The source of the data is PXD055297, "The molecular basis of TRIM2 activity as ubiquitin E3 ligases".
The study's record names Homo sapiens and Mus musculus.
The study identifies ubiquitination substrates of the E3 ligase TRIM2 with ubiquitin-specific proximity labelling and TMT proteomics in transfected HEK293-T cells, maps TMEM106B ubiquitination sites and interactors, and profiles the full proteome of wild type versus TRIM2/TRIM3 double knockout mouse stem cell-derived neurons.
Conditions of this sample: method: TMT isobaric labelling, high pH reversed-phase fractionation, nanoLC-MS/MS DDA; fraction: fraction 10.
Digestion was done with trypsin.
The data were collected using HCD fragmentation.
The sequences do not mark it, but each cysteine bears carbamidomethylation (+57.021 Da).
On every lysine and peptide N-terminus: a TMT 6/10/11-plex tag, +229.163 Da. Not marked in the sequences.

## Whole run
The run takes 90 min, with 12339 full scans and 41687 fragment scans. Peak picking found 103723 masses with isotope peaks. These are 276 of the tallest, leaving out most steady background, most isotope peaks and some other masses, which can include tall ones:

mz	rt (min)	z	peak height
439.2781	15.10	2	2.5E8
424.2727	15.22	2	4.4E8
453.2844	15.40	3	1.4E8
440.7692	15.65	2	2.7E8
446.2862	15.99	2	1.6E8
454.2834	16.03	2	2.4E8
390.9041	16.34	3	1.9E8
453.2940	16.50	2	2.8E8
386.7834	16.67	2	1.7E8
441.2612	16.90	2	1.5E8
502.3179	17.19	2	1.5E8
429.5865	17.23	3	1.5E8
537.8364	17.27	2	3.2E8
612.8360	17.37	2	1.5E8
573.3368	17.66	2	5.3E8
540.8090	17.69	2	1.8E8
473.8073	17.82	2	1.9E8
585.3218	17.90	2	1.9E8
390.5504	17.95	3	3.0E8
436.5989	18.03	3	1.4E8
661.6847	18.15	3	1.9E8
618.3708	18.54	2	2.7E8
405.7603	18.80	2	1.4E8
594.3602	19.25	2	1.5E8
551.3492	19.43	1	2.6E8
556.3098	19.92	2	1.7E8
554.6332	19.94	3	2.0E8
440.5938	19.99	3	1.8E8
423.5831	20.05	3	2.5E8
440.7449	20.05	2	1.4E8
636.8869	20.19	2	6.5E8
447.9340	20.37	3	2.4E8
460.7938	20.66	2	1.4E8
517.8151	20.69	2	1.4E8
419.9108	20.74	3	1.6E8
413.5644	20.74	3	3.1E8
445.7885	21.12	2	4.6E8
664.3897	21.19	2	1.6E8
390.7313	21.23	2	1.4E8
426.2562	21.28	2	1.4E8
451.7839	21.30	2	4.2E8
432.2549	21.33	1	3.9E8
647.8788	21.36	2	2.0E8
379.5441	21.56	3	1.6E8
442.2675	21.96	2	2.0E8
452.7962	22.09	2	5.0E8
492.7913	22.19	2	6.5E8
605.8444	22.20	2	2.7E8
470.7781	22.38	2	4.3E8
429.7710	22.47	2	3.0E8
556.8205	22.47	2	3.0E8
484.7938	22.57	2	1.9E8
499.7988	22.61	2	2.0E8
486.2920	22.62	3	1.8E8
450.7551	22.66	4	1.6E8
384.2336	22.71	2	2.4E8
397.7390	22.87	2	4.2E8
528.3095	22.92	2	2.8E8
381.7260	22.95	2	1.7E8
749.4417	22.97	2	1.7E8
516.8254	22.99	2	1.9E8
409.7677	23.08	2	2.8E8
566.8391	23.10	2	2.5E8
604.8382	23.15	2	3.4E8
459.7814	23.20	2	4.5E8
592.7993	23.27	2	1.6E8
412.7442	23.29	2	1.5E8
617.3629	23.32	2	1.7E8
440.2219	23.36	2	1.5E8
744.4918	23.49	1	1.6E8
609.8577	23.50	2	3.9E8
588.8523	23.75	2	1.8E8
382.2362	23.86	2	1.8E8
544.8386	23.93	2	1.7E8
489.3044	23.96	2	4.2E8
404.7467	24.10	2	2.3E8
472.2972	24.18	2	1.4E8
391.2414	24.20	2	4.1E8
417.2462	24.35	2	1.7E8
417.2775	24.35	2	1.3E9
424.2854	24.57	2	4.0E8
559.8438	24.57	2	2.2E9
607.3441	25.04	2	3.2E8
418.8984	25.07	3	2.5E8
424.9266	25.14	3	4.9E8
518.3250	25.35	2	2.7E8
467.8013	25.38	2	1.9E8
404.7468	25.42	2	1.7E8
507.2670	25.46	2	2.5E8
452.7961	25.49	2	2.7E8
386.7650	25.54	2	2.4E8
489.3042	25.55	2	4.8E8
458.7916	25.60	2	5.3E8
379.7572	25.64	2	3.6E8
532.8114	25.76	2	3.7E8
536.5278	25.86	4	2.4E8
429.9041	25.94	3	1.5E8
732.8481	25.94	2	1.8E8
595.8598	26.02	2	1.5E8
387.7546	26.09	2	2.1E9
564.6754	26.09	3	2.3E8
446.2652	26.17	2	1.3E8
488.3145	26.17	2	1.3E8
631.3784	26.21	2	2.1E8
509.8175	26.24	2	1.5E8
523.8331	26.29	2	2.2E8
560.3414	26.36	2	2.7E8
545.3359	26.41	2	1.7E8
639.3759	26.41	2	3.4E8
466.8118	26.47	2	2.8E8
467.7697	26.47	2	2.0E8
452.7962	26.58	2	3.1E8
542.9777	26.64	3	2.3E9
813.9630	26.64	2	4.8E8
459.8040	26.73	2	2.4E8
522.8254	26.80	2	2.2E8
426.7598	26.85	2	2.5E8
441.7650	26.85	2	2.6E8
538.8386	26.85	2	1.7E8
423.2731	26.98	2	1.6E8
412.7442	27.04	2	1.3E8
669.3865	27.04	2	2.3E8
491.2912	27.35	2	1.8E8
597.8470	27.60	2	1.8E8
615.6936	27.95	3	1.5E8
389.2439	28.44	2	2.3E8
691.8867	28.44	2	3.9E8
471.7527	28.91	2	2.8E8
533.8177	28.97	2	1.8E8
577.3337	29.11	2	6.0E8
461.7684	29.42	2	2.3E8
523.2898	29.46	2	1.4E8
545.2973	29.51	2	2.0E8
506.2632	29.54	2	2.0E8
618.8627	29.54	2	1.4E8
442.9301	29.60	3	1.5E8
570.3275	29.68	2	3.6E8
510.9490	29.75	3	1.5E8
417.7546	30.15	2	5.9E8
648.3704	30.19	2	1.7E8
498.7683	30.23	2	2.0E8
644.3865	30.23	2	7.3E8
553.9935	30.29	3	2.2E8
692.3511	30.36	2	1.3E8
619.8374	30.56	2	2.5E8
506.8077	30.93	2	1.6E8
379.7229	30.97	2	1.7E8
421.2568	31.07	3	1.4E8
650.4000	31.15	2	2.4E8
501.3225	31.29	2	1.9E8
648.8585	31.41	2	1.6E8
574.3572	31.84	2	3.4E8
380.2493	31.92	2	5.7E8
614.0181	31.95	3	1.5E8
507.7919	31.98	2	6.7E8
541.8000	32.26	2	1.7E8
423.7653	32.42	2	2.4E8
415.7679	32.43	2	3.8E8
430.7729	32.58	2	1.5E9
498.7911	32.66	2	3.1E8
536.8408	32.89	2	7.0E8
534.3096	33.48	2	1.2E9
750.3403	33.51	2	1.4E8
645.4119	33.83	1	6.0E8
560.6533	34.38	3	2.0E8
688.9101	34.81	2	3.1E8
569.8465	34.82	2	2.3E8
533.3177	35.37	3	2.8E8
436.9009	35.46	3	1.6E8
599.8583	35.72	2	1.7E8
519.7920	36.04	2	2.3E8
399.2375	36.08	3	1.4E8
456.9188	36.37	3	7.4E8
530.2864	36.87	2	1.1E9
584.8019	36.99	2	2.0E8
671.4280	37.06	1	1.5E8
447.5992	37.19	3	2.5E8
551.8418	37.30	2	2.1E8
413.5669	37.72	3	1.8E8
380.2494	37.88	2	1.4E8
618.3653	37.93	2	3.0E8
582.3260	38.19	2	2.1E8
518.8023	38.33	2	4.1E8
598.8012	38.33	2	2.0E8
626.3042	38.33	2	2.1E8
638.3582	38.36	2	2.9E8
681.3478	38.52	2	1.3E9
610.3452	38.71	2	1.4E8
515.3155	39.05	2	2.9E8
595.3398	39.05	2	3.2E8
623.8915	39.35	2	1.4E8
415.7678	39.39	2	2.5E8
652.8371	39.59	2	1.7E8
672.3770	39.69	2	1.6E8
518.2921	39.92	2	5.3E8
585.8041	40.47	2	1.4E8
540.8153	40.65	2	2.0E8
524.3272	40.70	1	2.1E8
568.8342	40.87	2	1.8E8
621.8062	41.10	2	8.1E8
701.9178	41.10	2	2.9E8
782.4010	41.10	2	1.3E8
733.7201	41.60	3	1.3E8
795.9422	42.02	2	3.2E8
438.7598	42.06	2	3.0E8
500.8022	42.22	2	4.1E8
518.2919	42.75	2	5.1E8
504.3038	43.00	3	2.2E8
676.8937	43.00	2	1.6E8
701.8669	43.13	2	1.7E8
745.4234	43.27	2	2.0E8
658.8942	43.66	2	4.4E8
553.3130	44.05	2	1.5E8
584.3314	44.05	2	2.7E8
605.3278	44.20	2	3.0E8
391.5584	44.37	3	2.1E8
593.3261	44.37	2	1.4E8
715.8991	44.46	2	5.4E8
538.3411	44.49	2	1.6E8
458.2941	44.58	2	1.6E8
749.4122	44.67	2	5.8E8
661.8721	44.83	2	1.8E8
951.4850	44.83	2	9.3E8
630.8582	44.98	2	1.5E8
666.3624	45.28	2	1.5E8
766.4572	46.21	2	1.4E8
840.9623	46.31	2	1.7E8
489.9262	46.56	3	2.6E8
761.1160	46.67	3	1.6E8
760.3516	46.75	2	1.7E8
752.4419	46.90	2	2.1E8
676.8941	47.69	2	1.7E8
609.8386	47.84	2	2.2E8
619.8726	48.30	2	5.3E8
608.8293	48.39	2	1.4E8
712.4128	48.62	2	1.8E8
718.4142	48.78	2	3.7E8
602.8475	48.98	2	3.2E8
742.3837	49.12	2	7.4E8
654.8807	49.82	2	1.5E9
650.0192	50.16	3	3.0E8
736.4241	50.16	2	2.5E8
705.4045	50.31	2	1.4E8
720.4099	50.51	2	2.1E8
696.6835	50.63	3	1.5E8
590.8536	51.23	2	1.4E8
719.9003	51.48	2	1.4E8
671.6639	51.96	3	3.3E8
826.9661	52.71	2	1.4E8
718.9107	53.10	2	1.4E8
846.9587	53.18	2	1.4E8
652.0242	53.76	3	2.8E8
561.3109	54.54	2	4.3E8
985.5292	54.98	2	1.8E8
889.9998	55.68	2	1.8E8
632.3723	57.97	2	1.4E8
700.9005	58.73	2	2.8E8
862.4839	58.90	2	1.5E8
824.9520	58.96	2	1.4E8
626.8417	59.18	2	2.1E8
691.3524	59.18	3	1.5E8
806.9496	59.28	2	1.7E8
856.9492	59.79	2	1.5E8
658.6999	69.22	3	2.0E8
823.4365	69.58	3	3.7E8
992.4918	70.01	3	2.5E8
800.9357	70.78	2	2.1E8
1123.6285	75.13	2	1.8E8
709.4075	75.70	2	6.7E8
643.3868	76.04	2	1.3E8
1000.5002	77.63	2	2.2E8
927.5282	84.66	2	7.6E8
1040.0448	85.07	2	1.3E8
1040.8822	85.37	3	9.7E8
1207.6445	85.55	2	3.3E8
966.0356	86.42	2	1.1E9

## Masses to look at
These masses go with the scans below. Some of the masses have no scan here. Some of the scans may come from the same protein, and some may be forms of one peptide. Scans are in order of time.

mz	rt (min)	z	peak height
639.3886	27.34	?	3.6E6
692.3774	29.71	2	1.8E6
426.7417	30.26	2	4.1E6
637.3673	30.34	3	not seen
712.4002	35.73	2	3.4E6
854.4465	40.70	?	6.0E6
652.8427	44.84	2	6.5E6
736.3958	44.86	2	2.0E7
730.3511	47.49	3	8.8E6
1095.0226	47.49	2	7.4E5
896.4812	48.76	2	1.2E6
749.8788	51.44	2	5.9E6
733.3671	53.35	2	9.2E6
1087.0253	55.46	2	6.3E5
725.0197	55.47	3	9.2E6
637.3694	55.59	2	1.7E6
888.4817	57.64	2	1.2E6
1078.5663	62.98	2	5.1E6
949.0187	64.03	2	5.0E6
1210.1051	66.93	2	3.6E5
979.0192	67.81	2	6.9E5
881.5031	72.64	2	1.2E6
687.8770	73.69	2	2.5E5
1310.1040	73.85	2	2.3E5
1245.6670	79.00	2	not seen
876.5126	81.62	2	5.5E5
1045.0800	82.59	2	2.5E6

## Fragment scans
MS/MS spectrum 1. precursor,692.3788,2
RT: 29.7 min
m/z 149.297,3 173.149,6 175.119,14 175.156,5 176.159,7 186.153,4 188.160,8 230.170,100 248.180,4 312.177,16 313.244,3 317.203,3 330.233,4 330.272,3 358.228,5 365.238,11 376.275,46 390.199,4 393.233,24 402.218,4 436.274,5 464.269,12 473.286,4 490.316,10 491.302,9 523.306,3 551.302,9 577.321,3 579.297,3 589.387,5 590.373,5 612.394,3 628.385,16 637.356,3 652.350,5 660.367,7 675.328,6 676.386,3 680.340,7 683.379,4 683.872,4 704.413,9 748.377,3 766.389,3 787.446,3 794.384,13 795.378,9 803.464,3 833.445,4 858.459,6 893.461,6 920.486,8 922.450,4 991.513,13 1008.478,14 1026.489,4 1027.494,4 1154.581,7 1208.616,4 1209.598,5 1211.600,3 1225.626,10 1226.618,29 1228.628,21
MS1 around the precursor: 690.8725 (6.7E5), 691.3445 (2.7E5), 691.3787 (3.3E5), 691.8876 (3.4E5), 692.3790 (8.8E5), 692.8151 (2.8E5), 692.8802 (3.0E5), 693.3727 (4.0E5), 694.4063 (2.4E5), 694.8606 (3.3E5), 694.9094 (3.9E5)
ID: YASENVN[Deamidated]K [98%]
From: Ras-related protein Rab-1A (Rab1a, P62821) (or a close relative)
Matched peaks:
mz,ion
230.170,whole tag
365.238,a1
376.275,y1
393.233,b1
436.274,a2
464.269,b2
491.302,y2
523.306,a3
551.302,b3
590.373,y3
652.350,a4
680.340,b4
683.379,precursor-H2O++
683.872,precursor-NH3++
704.413,y4
766.389,a5
794.384,b5
833.445,y5
893.461,b6
920.486,y6
991.513,y7
1008.478,b7

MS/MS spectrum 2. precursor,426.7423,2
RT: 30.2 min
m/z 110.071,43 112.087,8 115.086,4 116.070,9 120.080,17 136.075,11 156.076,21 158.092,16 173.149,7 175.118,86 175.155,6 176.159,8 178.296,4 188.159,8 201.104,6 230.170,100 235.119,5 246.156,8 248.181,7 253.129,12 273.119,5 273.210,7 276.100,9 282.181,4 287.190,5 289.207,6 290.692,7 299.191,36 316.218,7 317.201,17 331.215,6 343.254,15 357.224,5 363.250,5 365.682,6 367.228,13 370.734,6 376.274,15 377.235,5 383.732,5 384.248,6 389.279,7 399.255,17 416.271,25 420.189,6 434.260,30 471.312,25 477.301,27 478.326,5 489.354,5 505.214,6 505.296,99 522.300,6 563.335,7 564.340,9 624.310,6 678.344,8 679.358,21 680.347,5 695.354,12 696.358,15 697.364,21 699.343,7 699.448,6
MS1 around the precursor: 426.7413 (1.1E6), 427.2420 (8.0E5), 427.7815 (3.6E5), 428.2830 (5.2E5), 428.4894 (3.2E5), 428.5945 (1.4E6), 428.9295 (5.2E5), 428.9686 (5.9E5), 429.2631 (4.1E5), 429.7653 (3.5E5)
ID: no reliable match

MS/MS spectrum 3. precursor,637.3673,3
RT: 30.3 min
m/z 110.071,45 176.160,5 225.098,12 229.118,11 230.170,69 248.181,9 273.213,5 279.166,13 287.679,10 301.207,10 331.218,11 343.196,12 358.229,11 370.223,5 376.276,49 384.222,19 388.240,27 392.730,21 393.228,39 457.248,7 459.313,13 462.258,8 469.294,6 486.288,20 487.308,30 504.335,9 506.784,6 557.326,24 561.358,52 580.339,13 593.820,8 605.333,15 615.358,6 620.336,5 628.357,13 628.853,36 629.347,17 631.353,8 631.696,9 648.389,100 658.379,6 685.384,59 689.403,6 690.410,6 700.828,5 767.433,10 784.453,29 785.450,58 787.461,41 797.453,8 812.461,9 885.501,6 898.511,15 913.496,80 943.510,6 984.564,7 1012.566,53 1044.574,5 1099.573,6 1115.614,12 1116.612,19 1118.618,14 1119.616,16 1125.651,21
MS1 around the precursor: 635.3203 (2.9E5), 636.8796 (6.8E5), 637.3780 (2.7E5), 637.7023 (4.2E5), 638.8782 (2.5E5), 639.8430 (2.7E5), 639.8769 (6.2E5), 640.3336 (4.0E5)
ID: QQAQVEVIHSGQK [99%]
From: Intermembrane lipid transfer protein VPS13C (Vps13c, Q8BX70)
Matched peaks:
mz,ion
110.071,imm H
225.098,internal HS
229.118,internal VE
230.170,whole tag
358.229,b1
376.276,y1
384.222,y5-H2O++
393.228,y5++
486.288,b2
487.308,y2-NH3
504.335,y2
557.326,b3
561.358,y3
631.696,precursor-NH3+++
648.389,y4
685.384,b4
767.433,b5-NH3
784.453,b5
785.450,y5
885.501,a6
913.496,b6
984.564,a7
1012.566,b7
1125.651,b8

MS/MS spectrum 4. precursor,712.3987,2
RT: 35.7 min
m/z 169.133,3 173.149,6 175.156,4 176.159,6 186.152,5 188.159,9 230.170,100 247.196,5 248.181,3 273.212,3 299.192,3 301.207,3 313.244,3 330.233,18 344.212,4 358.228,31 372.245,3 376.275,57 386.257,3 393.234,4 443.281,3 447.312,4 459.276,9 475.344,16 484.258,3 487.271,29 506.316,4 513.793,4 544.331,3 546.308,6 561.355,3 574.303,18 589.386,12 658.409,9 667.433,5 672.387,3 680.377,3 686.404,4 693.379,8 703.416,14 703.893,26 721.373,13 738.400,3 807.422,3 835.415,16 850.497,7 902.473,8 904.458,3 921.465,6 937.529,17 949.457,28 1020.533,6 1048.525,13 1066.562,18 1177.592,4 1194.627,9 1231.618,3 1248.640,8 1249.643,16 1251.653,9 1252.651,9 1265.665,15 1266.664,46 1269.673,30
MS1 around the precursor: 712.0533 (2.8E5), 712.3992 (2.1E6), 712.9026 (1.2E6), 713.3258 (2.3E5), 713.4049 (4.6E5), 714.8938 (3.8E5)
ID: QESFNNVK [99%]
From: Ras-related protein Rab-1A (Rab1a, P62821)
Matched peaks:
mz,ion
230.170,whole tag
330.233,a1
358.228,b1
376.275,y1
459.276,a2
475.344,y2
487.271,b2
546.308,a3
574.303,b3
589.386,y3
686.404,y4-NH3
693.379,a4
703.893,precursor-NH3++
721.373,b4
807.422,a5
835.415,b5
850.497,y5
921.465,a6
937.529,y6
949.457,b6
1020.533,a7
1048.525,b7

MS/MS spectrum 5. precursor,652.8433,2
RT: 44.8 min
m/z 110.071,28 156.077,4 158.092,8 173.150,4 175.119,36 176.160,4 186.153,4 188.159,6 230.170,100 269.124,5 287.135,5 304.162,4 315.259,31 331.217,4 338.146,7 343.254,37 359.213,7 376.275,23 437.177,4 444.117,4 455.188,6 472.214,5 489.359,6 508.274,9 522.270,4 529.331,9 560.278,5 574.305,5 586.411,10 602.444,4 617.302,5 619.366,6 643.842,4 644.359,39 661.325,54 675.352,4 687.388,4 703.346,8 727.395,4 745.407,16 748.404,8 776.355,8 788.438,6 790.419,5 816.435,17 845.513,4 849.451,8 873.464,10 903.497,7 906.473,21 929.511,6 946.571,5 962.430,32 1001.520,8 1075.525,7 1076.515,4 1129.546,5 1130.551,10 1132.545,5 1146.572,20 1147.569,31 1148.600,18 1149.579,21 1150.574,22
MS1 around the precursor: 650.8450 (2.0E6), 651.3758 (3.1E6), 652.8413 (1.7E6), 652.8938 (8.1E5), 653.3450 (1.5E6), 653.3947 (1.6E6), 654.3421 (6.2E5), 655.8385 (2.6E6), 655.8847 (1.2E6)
ID: IWDTAGQER [65%]; alternatively LWDTAGQER [35%]
From: Ras-related protein Rab-1A (Rab1a, P62821) (or a close relative)
Matched peaks, assuming the first:
mz,ion
158.092,y1-NH3
175.119,y1
230.170,whole tag
287.135,y2-NH3
304.162,y2
315.259,a1
343.254,b1
472.214,y4-NH3
529.331,b2
560.278,y5
643.842,precursor-H2O++
644.359,b3
661.325,y6
727.395,b4-H2O
745.407,b4
776.355,y7
816.435,b5
873.464,b6
962.430,y8
1001.520,b7

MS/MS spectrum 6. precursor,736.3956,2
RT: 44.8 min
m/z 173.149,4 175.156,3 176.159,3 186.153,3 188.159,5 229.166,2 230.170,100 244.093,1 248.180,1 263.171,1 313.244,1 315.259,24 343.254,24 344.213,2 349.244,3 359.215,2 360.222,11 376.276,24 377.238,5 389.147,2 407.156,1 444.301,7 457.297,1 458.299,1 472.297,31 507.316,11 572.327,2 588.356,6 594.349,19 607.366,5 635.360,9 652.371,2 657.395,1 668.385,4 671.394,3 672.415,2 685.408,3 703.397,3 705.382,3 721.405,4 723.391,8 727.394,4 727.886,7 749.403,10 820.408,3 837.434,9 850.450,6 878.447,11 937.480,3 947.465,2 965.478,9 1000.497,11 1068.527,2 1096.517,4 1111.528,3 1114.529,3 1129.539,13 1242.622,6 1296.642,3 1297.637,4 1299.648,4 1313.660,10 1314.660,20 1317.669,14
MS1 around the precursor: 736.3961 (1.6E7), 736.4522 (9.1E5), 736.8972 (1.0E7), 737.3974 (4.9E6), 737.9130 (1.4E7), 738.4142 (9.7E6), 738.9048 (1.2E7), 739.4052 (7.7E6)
ID: IEYNESMK [99%]
From: SWI/SNF-related matrix-associated actin-dependent regulator of chromatin subfamily E member 1 (Smarce1, O54941)
Matched peaks:
mz,ion
230.170,whole tag
244.093,internal NE
315.259,a1
343.254,b1
376.276,y1
389.147,internal EYN-H2O
407.156,internal EYN
444.301,a2
472.297,b2
507.316,y2
594.349,y3
607.366,a3
635.360,b3
705.382,y4-H2O
721.405,a4
723.391,y4
727.394,precursor-H2O++
727.886,precursor-NH3++
749.403,b4
820.408,y5-NH3
837.434,y5
850.450,a5
878.447,b5
937.480,a6
947.465,b6-H2O
965.478,b6
1000.497,y6
1068.527,a7
1096.517,b7
1111.528,y7-H2O
1129.539,y7

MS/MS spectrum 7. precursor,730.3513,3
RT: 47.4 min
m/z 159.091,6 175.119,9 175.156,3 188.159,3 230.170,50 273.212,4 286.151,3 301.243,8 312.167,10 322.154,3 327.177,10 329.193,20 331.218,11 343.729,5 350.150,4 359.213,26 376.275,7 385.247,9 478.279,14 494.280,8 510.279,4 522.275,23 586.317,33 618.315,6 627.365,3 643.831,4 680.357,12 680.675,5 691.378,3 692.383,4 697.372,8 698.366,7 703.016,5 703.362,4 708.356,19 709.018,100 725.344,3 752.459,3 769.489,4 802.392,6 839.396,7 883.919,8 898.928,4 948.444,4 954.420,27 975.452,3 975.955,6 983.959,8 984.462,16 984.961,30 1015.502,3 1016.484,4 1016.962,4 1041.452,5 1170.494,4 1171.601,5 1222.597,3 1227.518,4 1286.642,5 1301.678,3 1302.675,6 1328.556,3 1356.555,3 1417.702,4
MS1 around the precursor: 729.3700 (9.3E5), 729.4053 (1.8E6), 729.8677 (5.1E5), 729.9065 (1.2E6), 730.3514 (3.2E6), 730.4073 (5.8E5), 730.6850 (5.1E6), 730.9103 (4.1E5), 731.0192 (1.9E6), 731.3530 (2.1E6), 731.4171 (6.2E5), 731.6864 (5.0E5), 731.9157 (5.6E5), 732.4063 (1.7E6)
ID: EYWMDSEGEM[Oxidation]KPGR [99%]
From: Activated RNA polymerase II transcriptional coactivator p15 (Sub1, P11031)
Matched peaks:
mz,ion
159.091,imm W
175.119,y1
230.170,whole tag
312.167,y3-NH3
329.193,y3
331.218,a1
343.729,y4++
359.213,b1
478.279,y7-CH4SO++
494.280,a2
510.279,y7++
522.275,b2
586.317,y9-CH4SO++
618.315,y9++
680.357,a3
708.356,b3
709.018,precursor-CH4SO+++
769.489,y5-CH4SO
839.396,b4
954.420,b5
1041.452,b6
1170.494,b7
1227.518,b8
1356.555,b9
1417.702,y11-CH4SO

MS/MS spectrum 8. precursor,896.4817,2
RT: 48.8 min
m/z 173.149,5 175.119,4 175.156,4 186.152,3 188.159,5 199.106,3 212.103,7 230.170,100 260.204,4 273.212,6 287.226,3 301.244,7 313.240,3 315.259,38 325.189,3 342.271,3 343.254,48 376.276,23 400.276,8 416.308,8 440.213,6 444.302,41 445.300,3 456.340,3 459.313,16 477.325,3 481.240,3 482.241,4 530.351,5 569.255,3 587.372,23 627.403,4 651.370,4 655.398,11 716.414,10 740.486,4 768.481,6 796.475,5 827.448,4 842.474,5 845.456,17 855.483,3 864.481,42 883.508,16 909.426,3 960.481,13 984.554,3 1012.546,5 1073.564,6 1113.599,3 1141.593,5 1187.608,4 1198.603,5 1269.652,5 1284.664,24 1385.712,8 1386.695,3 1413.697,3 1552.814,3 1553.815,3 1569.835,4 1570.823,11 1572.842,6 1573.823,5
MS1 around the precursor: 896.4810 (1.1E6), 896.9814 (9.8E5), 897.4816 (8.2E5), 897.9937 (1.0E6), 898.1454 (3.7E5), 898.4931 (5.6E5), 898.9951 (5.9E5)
ID: ITPNIDEEGAM[Oxidation]K [99%]
From: Dedicator of cytokinesis protein 11 (Dock11, A2AF47)
Matched peaks:
mz,ion
230.170,whole tag
315.259,a1
325.189,internal PNI
343.254,b1
376.276,y1
416.308,a2
440.213,internal PNID
444.302,b2
459.313,y2-CH4SO
530.351,y3-CH4SO
569.255,internal PNIDE
587.372,y4-CH4SO
627.403,a4
651.370,y4
655.398,b4
716.414,y5-CH4SO
740.486,a5
768.481,b5
845.456,y6-CH4SO
864.481,precursor-CH4SO++
883.508,b6
960.481,y7-CH4SO
984.554,a7
1012.546,b7
1073.564,y8-CH4SO
1113.599,a8
1141.593,b8
1187.608,y9-CH4SO
1269.652,b10
1284.664,y10-CH4SO
1385.712,y11-CH4SO

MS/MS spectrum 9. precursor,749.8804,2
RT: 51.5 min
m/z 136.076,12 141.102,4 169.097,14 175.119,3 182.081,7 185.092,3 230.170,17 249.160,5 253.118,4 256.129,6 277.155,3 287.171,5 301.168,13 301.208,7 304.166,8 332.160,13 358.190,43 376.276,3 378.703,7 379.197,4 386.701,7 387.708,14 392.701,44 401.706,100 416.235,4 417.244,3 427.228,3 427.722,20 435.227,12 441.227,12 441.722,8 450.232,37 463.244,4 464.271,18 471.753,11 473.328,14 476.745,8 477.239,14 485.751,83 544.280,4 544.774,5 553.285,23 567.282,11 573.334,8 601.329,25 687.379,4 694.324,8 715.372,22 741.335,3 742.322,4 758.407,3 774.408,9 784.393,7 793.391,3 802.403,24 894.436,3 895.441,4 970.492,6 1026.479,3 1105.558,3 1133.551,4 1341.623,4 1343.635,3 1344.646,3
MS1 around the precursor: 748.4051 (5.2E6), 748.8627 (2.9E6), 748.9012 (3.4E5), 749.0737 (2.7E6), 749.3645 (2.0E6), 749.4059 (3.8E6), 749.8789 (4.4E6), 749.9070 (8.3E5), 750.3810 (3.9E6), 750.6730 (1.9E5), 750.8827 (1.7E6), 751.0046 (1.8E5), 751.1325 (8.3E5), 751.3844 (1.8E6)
ID: AYHNSPAYLAY [99%]
From: SWI/SNF-related matrix-associated actin-dependent regulator of chromatin subfamily E member 1 (Smarce1, O54941)
Matched peaks:
mz,ion
136.076,imm Y
141.102,internal PA-CO
169.097,internal PA
182.081,y1
185.092,internal SP
230.170,whole tag
249.160,internal YL-CO
253.118,y2
256.129,internal SPA
277.155,internal YL
301.208,b1
332.160,internal PAY
392.701,b5-H2O++
401.706,b5++
441.227,b6-H2O++
441.722,b6-NH3++
450.232,b6++
464.271,b2
476.745,b7-H2O++
477.239,b7-NH3++
485.751,b7++
567.282,b8++
573.334,a3
601.329,b3
687.379,a4
715.372,b4
774.408,a5
784.393,y7
802.403,b5
970.492,b7
1105.558,a8
1133.551,b8

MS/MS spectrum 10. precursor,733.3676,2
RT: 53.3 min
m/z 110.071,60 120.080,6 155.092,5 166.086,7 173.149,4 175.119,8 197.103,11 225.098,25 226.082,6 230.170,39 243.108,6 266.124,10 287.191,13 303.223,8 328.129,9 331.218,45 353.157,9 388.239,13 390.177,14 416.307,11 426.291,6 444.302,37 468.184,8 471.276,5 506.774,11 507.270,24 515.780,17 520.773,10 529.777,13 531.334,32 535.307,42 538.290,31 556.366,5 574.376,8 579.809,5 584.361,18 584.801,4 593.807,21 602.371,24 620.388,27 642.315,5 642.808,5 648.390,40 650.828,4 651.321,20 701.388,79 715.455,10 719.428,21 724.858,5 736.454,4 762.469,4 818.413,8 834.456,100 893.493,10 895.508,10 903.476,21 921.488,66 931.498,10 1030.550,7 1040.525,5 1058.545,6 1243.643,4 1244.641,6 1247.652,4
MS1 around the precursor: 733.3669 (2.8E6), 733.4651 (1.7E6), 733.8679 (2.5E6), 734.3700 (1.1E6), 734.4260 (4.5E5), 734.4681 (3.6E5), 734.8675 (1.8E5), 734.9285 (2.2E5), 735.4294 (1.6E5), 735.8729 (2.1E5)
ID: unidentified

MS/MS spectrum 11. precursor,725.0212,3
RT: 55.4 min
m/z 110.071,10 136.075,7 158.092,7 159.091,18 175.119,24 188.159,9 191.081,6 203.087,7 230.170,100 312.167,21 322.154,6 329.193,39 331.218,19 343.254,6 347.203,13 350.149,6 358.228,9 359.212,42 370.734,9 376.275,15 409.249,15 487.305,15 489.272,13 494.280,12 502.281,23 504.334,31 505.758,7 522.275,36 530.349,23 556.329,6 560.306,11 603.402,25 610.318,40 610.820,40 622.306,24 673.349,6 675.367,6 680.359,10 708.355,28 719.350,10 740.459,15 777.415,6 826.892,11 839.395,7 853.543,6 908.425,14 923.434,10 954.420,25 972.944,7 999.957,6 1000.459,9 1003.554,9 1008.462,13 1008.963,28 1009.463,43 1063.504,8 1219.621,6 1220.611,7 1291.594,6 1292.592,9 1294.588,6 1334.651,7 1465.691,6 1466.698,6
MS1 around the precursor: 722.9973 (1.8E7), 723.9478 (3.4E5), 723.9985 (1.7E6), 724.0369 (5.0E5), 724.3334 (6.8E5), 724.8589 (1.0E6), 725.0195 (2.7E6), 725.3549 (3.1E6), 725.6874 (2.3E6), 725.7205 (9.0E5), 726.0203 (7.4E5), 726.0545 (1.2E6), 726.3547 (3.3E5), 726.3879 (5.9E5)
Compared with scan 7, this peptide measures about 15.99 Da lighter. Shared peaks include scan 7's b1, b2, b3, b4, b5, y1 and y3. Moved by the same mass, divided by the ion's charge: that scan's y7++ to 502.281, y9++ to 610.318.
ID: EYWMDSEGEMKPGR [99%]
From: Activated RNA polymerase II transcriptional coactivator p15 (Sub1, P11031)
Matched peaks:
mz,ion
136.075,imm Y
158.092,y1-NH3
159.091,imm W
175.119,y1
230.170,whole tag
312.167,y3-NH3
322.154,internal YW-CO
329.193,y3
331.218,a1
350.149,internal YW
359.212,b1
409.249,y5++
494.280,a2
502.281,y7++
522.275,b2
610.318,y9++
610.820,y9++ 13C
675.367,internal GEMK
680.359,a3
708.355,b3
719.350,precursor-NH3+++
839.395,b4
954.420,b5
1003.554,y7
1219.621,y9
1334.651,y10
1465.691,y11
1466.698,y11 13C

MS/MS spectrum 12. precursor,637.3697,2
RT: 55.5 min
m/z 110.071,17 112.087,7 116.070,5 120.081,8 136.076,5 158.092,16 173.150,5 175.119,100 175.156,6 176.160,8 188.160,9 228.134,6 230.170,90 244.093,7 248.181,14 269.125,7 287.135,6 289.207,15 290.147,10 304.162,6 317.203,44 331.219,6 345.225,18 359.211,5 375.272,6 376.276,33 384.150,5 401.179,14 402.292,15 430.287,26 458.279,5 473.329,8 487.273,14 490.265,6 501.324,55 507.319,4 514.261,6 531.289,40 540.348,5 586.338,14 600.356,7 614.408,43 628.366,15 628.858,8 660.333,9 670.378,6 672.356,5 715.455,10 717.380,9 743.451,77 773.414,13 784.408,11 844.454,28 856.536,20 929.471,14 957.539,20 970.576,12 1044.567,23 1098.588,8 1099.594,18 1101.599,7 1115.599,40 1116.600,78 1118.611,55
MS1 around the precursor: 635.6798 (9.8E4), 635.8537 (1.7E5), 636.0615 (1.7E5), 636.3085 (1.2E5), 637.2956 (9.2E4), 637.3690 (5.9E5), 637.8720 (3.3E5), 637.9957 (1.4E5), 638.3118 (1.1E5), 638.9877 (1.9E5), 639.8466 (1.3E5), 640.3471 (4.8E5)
ID: SIALELNER [99%]
From: Dedicator of cytokinesis protein 11 (Dock11, A2AF47)
Matched peaks:
mz,ion
112.087,imm R-NH3
158.092,y1-NH3
175.119,y1
228.134,internal LN
230.170,whole tag
244.093,internal NE
287.135,y2-NH3
289.207,a1
304.162,y2
317.203,b1
401.179,y3-NH3
402.292,a2
430.287,b2
473.329,a3
501.324,b3
514.261,y4-NH3
531.289,y4
614.408,b4
628.366,precursor-H2O++
628.858,precursor-NH3++
660.333,y5
715.455,a5
743.451,b5
773.414,y6
844.454,y7
856.536,b6
957.539,y8
970.576,b7

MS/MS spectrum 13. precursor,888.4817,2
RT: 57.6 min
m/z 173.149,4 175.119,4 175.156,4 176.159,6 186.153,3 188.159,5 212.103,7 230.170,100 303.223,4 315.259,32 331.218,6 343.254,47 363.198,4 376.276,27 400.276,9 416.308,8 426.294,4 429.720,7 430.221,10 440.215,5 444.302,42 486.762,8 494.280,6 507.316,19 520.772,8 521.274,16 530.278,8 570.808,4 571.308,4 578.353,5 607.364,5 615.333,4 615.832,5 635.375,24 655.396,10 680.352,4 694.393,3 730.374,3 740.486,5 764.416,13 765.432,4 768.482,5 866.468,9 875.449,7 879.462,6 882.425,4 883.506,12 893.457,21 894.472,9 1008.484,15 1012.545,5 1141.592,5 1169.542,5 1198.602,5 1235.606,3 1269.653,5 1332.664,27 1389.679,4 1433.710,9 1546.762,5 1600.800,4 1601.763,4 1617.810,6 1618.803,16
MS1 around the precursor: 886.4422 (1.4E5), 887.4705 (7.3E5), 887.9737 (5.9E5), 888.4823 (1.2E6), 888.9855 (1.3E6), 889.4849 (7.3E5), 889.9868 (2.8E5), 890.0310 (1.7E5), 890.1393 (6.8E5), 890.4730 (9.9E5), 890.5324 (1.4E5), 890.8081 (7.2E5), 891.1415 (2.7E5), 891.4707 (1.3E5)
Against scan 8, this peptide measures about 16.00 Da lighter. Recurring here: that scan's b2, b4, b5, b6, b7, b8, b10 and y1. Moved by the same mass: scan 8's y4 to 635.375.
ID: ITPNIDEEGAMK [99%]
From: Dedicator of cytokinesis protein 11 (Dock11, A2AF47)
Matched peaks:
mz,ion
212.103,internal PN
230.170,whole tag
315.259,a1
343.254,b1
376.276,y1
416.308,a2
426.294,b2-H2O
440.215,internal PNID
444.302,b2
507.316,y2
578.353,y3
635.375,y4
655.396,b4
740.486,a5
764.416,y5
768.482,b5
875.449,y6-H2O
883.506,b6
893.457,y6
1008.484,y7
1012.545,b7
1141.592,b8
1198.602,b9
1235.606,y9
1269.653,b10
1332.664,y10
1433.710,y11
Likely co-fragmented peptide: TYLSAEYNLETSR [z=2] - y1 175.119, y3 363.198, b2 494.280, b3 607.364, b4 694.393, b5 765.432, y7 882.425, b6 894.472, y10 1169.542

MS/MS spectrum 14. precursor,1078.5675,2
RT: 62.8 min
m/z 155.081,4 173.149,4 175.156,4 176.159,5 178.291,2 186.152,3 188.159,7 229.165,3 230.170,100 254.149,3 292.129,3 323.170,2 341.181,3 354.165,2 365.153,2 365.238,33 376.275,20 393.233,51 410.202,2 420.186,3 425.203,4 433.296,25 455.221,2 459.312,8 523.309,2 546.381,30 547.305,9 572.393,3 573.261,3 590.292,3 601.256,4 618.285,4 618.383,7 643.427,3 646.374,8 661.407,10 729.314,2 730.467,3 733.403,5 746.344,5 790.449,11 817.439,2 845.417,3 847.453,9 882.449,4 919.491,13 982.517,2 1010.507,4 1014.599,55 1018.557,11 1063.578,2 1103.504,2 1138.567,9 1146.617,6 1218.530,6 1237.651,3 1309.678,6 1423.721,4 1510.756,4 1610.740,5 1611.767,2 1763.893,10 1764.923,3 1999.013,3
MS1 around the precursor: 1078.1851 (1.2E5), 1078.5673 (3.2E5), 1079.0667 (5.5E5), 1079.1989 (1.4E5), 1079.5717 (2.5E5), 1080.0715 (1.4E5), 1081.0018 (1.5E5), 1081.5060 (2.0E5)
ID: YPGVSNYQVEEDIGK [99%]
From: NEDD8-activating enzyme E1 regulatory subunit (Nae1, Q8VBW6)
Matched peaks:
mz,ion
155.081,internal PG
230.170,whole tag
254.149,internal PGV
292.129,internal YQ
341.181,internal PGVS
365.238,a1
376.275,y1
393.233,b1
433.296,y2
455.221,internal PGVSN
546.381,y3
547.305,b3
618.285,internal PGVSNY
618.383,a4
646.374,b4
661.407,y4
733.403,b5
790.449,y5
847.453,b6
882.449,y14++
919.491,y6
982.517,a7
1010.507,b7
1018.557,y7
1138.567,b8
1146.617,y8
1237.651,b9
1309.678,y9
1423.721,y10
1510.756,y11
1610.740,b12
1763.893,y14

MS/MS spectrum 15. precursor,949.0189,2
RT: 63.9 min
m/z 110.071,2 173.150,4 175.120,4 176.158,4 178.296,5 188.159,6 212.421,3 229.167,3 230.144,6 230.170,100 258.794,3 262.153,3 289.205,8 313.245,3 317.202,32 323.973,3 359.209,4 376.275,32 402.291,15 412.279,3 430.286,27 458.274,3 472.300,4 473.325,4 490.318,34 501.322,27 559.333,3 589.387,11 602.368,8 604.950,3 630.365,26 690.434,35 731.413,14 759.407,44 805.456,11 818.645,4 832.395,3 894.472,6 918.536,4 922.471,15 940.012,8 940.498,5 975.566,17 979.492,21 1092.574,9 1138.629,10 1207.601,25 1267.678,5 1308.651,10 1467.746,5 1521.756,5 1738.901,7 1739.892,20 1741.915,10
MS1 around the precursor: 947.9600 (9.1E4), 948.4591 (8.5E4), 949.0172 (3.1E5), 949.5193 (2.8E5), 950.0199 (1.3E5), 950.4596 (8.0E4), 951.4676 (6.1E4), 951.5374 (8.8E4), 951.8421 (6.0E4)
ID: SLAEEYGLDTVNK [99%]
From: NEDD8-activating enzyme E1 regulatory subunit (Nae1, Q8VBW6)
Matched peaks:
mz,ion
230.170,whole tag
289.205,a1
317.202,b1
376.275,y1
402.291,a2
412.279,b2-H2O
430.286,b2
473.325,a3
490.318,y2
501.322,b3
589.387,y3
602.368,a4
630.365,b4
690.434,y4
731.413,a5
759.407,b5
805.456,y5
894.472,a6
918.536,y6
922.471,b6
940.012,precursor-H2O++
940.498,precursor-NH3++
975.566,y7
979.492,b7
1092.574,b8
1138.629,y8
1207.601,b9
1267.678,y9
1308.651,b10
1467.746,y11
1521.756,b12

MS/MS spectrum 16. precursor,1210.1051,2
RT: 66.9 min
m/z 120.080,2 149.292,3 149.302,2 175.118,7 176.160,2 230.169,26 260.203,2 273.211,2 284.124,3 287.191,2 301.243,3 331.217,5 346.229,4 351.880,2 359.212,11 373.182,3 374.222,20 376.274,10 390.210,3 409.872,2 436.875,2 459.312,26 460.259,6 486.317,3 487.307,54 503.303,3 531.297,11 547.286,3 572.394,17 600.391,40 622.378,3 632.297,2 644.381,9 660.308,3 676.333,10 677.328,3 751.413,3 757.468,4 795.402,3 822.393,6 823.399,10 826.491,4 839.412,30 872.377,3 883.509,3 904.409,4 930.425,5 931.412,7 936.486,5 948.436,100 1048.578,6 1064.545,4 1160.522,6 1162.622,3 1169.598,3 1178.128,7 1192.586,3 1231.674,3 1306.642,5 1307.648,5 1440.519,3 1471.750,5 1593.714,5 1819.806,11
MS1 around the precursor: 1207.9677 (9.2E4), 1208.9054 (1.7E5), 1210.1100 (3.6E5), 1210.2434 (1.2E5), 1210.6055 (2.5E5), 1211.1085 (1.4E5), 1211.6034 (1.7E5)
ID: GSLIPEGATGFPDPGSTSENTR [90%]
From: Dedicator of cytokinesis protein 11 (Dock11, A2AF47)
Matched peaks:
mz,ion
120.080,imm F
175.118,y1
230.169,whole tag
284.124,internal PEG
287.191,b1
346.229,a2
373.182,y3-NH3
374.222,b2
390.210,y3
459.312,a3
487.307,b3
572.394,a4
600.391,b4
826.491,b6
883.509,b7
930.425,y9-H2O
931.412,y9-NH3
948.436,y9
1160.522,y11
1471.750,b13
1593.714,y16
1819.806,y18

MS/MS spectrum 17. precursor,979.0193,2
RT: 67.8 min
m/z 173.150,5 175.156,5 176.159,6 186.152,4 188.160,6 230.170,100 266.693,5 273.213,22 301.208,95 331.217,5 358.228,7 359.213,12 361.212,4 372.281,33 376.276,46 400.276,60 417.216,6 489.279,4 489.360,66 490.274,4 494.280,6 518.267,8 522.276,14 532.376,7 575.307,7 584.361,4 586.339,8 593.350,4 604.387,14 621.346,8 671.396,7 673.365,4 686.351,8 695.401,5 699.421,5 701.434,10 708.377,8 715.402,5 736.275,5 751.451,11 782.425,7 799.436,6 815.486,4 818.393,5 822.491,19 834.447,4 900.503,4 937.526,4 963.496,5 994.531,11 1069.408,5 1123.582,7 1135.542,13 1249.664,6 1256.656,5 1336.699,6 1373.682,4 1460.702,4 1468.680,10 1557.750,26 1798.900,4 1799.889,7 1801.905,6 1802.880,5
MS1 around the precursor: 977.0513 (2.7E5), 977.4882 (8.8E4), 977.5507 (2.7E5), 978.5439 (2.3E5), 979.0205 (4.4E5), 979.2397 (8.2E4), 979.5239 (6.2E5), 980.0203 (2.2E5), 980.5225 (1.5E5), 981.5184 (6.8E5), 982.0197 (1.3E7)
ID: AVPSSYEGDAFDLK [99%]
From: Intermembrane lipid transfer protein VPS13C (Vps13c, Q8BX70)
Matched peaks:
mz,ion
230.170,whole tag
273.213,a1
301.208,b1
372.281,a2
376.276,y1
400.276,b2
489.360,y2
584.361,b4
604.387,y3
671.396,b5
751.451,y4
822.491,y5
834.447,b6
937.526,y6
963.496,b7
994.531,y7
1123.582,y8
1135.542,b9
1373.682,y10
1460.702,y11
1468.680,b12
1557.750,y12

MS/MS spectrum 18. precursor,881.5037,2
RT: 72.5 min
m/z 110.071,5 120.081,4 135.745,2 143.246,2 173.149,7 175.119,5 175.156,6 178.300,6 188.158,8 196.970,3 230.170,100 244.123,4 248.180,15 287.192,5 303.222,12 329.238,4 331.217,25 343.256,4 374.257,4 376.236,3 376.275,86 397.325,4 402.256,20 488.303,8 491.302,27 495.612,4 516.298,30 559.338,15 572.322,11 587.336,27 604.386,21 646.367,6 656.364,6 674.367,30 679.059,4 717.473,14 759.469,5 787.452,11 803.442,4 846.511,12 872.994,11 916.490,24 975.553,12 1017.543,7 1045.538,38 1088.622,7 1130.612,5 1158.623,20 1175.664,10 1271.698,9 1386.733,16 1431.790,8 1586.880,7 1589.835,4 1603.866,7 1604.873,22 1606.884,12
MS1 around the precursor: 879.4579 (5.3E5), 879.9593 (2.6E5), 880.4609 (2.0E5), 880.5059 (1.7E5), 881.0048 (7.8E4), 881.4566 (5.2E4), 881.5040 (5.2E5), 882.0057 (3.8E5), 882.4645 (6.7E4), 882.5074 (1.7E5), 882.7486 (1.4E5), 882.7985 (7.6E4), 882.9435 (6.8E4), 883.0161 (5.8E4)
ID: TANASLEEIIDK [99%]
From: Intermembrane lipid transfer protein VPS13C (Vps13c, Q8BX70)
Matched peaks:
mz,ion
230.170,whole tag
303.222,a1
331.217,b1
374.257,a2
376.275,y1
402.256,b2
488.303,a3
491.302,y2
516.298,b3
559.338,a4
587.336,b4
604.386,y3
646.367,a5
656.364,b5-H2O
674.367,b5
717.473,y4
787.452,b6
846.511,y5
872.994,precursor-NH3++
916.490,b7
975.553,y6
1017.543,a8
1045.538,b8
1158.623,b9
1175.664,y8
1271.698,b10
1386.733,b11
1431.790,y11

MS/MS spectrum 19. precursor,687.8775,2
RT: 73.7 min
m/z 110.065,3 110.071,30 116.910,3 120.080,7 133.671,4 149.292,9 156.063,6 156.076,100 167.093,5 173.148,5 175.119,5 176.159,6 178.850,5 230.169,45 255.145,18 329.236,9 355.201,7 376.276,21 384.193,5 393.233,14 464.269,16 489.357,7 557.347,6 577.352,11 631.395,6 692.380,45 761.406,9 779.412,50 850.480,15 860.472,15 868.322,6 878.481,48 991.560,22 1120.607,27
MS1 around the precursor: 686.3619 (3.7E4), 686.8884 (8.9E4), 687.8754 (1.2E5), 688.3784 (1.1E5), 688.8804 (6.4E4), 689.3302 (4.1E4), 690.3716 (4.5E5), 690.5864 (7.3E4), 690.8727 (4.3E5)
ID: YAIDSVLEVH [99%]
From: Intermembrane lipid transfer protein VPS13C (Vps13c, Q8BX70)
Matched peaks:
mz,ion
110.071,imm H
156.076,y1
230.169,whole tag
255.145,y2
393.233,b1
464.269,b2
577.352,b3
692.380,b4
761.406,b5-H2O
779.412,b5
850.480,a6
860.472,b6-H2O
878.481,b6
991.560,b7
1120.607,b8

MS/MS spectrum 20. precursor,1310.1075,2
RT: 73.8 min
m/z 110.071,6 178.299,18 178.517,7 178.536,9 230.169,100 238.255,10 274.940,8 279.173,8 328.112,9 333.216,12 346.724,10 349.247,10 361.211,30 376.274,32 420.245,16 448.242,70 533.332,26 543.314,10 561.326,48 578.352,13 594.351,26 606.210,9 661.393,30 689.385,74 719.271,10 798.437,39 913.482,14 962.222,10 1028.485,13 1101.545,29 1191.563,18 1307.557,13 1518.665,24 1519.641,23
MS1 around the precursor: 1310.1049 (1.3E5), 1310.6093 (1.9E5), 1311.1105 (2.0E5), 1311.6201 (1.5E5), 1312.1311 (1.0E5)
ID: MSIQPAEDPDDYDDGFSMK [99%]
From: SWI/SNF-related matrix-associated actin-dependent regulator of chromatin subfamily E member 1 (Smarce1, O54941)
Matched peaks:
mz,ion
230.169,whole tag
328.112,internal DPD
333.216,a1
361.211,b1
376.274,y1
420.245,a2
448.242,b2
533.332,a3
543.314,b3-H2O
561.326,b3
594.351,y3
661.393,a4
689.385,b4
798.437,y5
1028.485,y7
1101.545,b8
1191.563,y8
1518.665,y11

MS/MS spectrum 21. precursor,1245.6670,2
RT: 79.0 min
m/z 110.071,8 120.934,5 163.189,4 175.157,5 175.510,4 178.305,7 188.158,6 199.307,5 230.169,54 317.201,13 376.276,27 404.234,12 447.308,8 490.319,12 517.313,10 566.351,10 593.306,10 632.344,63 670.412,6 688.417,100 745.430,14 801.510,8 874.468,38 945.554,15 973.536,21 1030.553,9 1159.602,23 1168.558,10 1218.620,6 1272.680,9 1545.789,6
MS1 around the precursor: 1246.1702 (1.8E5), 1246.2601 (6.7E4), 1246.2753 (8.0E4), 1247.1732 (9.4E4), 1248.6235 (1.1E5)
ID: SSLDLEVGEIASDGSIPTNK [99%]
From: Intermembrane lipid transfer protein VPS13C (Vps13c, Q8BX70)
Matched peaks:
mz,ion
230.169,whole tag
317.201,b1
376.276,y1
404.234,b2
490.319,y2
517.313,b3
632.344,b4
670.412,y4-H2O
688.417,y4
745.430,b5
801.510,y5
874.468,b6
945.554,y7
973.536,b7
1030.553,b8
1159.602,b9
1272.680,b10
1545.789,b13

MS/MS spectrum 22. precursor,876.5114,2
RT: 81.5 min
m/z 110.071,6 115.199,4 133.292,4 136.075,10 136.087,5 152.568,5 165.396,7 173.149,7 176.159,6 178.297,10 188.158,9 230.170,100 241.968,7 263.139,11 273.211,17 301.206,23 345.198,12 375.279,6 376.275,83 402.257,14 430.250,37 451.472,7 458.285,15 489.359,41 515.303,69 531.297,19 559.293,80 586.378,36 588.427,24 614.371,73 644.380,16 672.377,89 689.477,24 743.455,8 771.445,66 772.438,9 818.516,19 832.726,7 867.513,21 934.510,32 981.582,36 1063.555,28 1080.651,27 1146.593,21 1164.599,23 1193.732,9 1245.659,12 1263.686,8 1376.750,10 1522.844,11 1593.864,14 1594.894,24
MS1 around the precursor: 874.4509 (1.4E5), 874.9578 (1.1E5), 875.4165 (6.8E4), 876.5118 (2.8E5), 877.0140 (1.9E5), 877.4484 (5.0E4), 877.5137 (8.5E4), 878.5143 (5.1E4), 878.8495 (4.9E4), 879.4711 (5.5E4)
ID: AEELVYETVIK [99%]
From: Kelch-like protein 29 (Klhl29, Q80T74)
Matched peaks:
mz,ion
136.075,imm Y
230.170,whole tag
263.139,internal VY
273.211,a1
301.206,b1
376.275,y1
402.257,a2
430.250,b2
489.359,y2
531.297,a3
559.293,b3
588.427,y3
644.380,a4
672.377,b4
689.477,y4
743.455,a5
771.445,b5
818.516,y5
867.513,precursor-H2O++
934.510,b6
981.582,y6
1063.555,b7
1080.651,y7
1146.593,b8-H2O
1164.599,b8
1193.732,y8
1245.659,b9-H2O
1376.750,b10

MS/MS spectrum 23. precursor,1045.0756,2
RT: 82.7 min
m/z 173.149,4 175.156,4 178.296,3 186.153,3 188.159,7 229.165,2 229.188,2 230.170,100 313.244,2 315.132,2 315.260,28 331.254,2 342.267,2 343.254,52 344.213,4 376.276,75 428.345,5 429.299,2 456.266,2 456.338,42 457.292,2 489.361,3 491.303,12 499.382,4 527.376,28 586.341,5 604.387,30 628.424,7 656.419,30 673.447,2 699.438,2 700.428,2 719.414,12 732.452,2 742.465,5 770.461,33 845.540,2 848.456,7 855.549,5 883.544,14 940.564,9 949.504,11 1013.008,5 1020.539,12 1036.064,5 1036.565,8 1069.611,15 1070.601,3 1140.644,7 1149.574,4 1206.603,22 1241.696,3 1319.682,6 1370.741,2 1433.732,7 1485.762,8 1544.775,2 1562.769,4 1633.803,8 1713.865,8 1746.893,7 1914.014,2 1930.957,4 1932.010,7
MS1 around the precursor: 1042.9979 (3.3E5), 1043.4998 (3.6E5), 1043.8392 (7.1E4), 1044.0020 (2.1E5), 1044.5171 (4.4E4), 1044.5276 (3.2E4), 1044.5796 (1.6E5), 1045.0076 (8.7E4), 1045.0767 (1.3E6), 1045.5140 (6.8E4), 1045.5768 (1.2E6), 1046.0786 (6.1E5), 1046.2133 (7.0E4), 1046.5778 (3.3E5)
ID: ILAENLGEATEDLDK [99%]
From: Intermembrane lipid transfer protein VPS13C (Vps13c, Q8BX70)
Matched peaks:
mz,ion
230.170,whole tag
315.132,internal AEN
315.260,a1
343.254,b1
376.276,y1
428.345,a2
456.338,b2
491.303,y2
499.382,a3
527.376,b3
604.387,y3
628.424,a4
656.419,b4
719.414,y4
742.465,a5
770.461,b5
848.456,y5
855.549,a6
883.544,b6
940.564,b7
949.504,y6
1020.539,y7
1036.064,precursor-H2O++
1036.565,precursor-NH3++
1069.611,b8
1140.644,b9
1149.574,y8
1206.603,y9
1241.696,b10
1319.682,y10
1370.741,b11
1433.732,y11
1485.762,b12
1544.775,y12-H2O
1562.769,y12
1633.803,y13
1713.865,b14
1746.893,y14

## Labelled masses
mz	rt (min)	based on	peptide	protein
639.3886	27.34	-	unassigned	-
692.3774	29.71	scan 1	YASENVN[Deamidated]K	Rab1a (or a close relative)
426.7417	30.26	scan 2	unassigned	-
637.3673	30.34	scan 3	QQAQVEVIHSGQK	Vps13c
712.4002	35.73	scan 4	QESFNNVK	Rab1a
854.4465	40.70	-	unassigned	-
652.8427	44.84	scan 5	IWDTAGQER (I or L uncertain)	Rab1a (or a close relative)
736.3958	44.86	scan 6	IEYNESMK	Smarce1
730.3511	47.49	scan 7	EYWMDSEGEM[Oxidation]KPGR	Sub1
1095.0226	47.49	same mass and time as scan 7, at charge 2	EYWMDSEGEM[Oxidation]KPGR	Sub1
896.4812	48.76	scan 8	ITPNIDEEGAM[Oxidation]K	Dock11
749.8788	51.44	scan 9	AYHNSPAYLAY	Smarce1
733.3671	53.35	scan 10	unassigned	-
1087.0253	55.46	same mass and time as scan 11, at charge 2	EYWMDSEGEMKPGR	Sub1
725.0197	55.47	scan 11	EYWMDSEGEMKPGR	Sub1
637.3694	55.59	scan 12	SIALELNER	Dock11
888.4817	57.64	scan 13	ITPNIDEEGAMK	Dock11
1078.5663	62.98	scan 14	YPGVSNYQVEEDIGK	Nae1
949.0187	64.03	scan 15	SLAEEYGLDTVNK	Nae1
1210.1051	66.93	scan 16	GSLIPEGATGFPDPGSTSENTR	Dock11
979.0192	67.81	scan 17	AVPSSYEGDAFDLK	Vps13c
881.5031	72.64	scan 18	TANASLEEIIDK	Vps13c
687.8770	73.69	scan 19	YAIDSVLEVH	Vps13c
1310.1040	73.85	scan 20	MSIQPAEDPDDYDDGFSMK	Smarce1
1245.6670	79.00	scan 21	SSLDLEVGEIASDGSIPTNK	Vps13c
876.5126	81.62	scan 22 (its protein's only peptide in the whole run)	AEELVYETVIK	Klhl29 (rests on one peptide)
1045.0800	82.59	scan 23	ILAENLGEATEDLDK	Vps13c

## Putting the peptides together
- Scans 1, 4 and 5: 3 peptides of Ras-related protein Rab-1A (Rab1a, P62821). These scans cover residues 64-72, 96-103 and 112-119 of its 205 residues. 2 of the peptides could also come from a close relative.
- Scans 3, 17, 18, 19, 21 and 23: 6 peptides of Intermembrane lipid transfer protein VPS13C (Vps13c, Q8BX70). These scans cover residues 376-385, 446-458, 732-743, 1364-1378, 1584-1597 and 2873-2892 of its 3748 residues.
- Scans 6, 9 and 20: 3 peptides of SWI/SNF-related matrix-associated actin-dependent regulator of chromatin subfamily E member 1 (Smarce1, O54941). These scans cover residues 124-142 and 171-189 of its 411 residues.
- Scans 8, 12, 13 and 16: 3 peptides of Dedicator of cytokinesis protein 11 (Dock11, A2AF47). These scans cover residues 1239-1260, 1669-1680 and 1995-2003 of its 2073 residues.
- Scans 14 and 15: 2 peptides of NEDD8-activating enzyme E1 regulatory subunit (Nae1, Q8VBW6). These scans cover residues 397-409 and 442-456 of its 534 residues.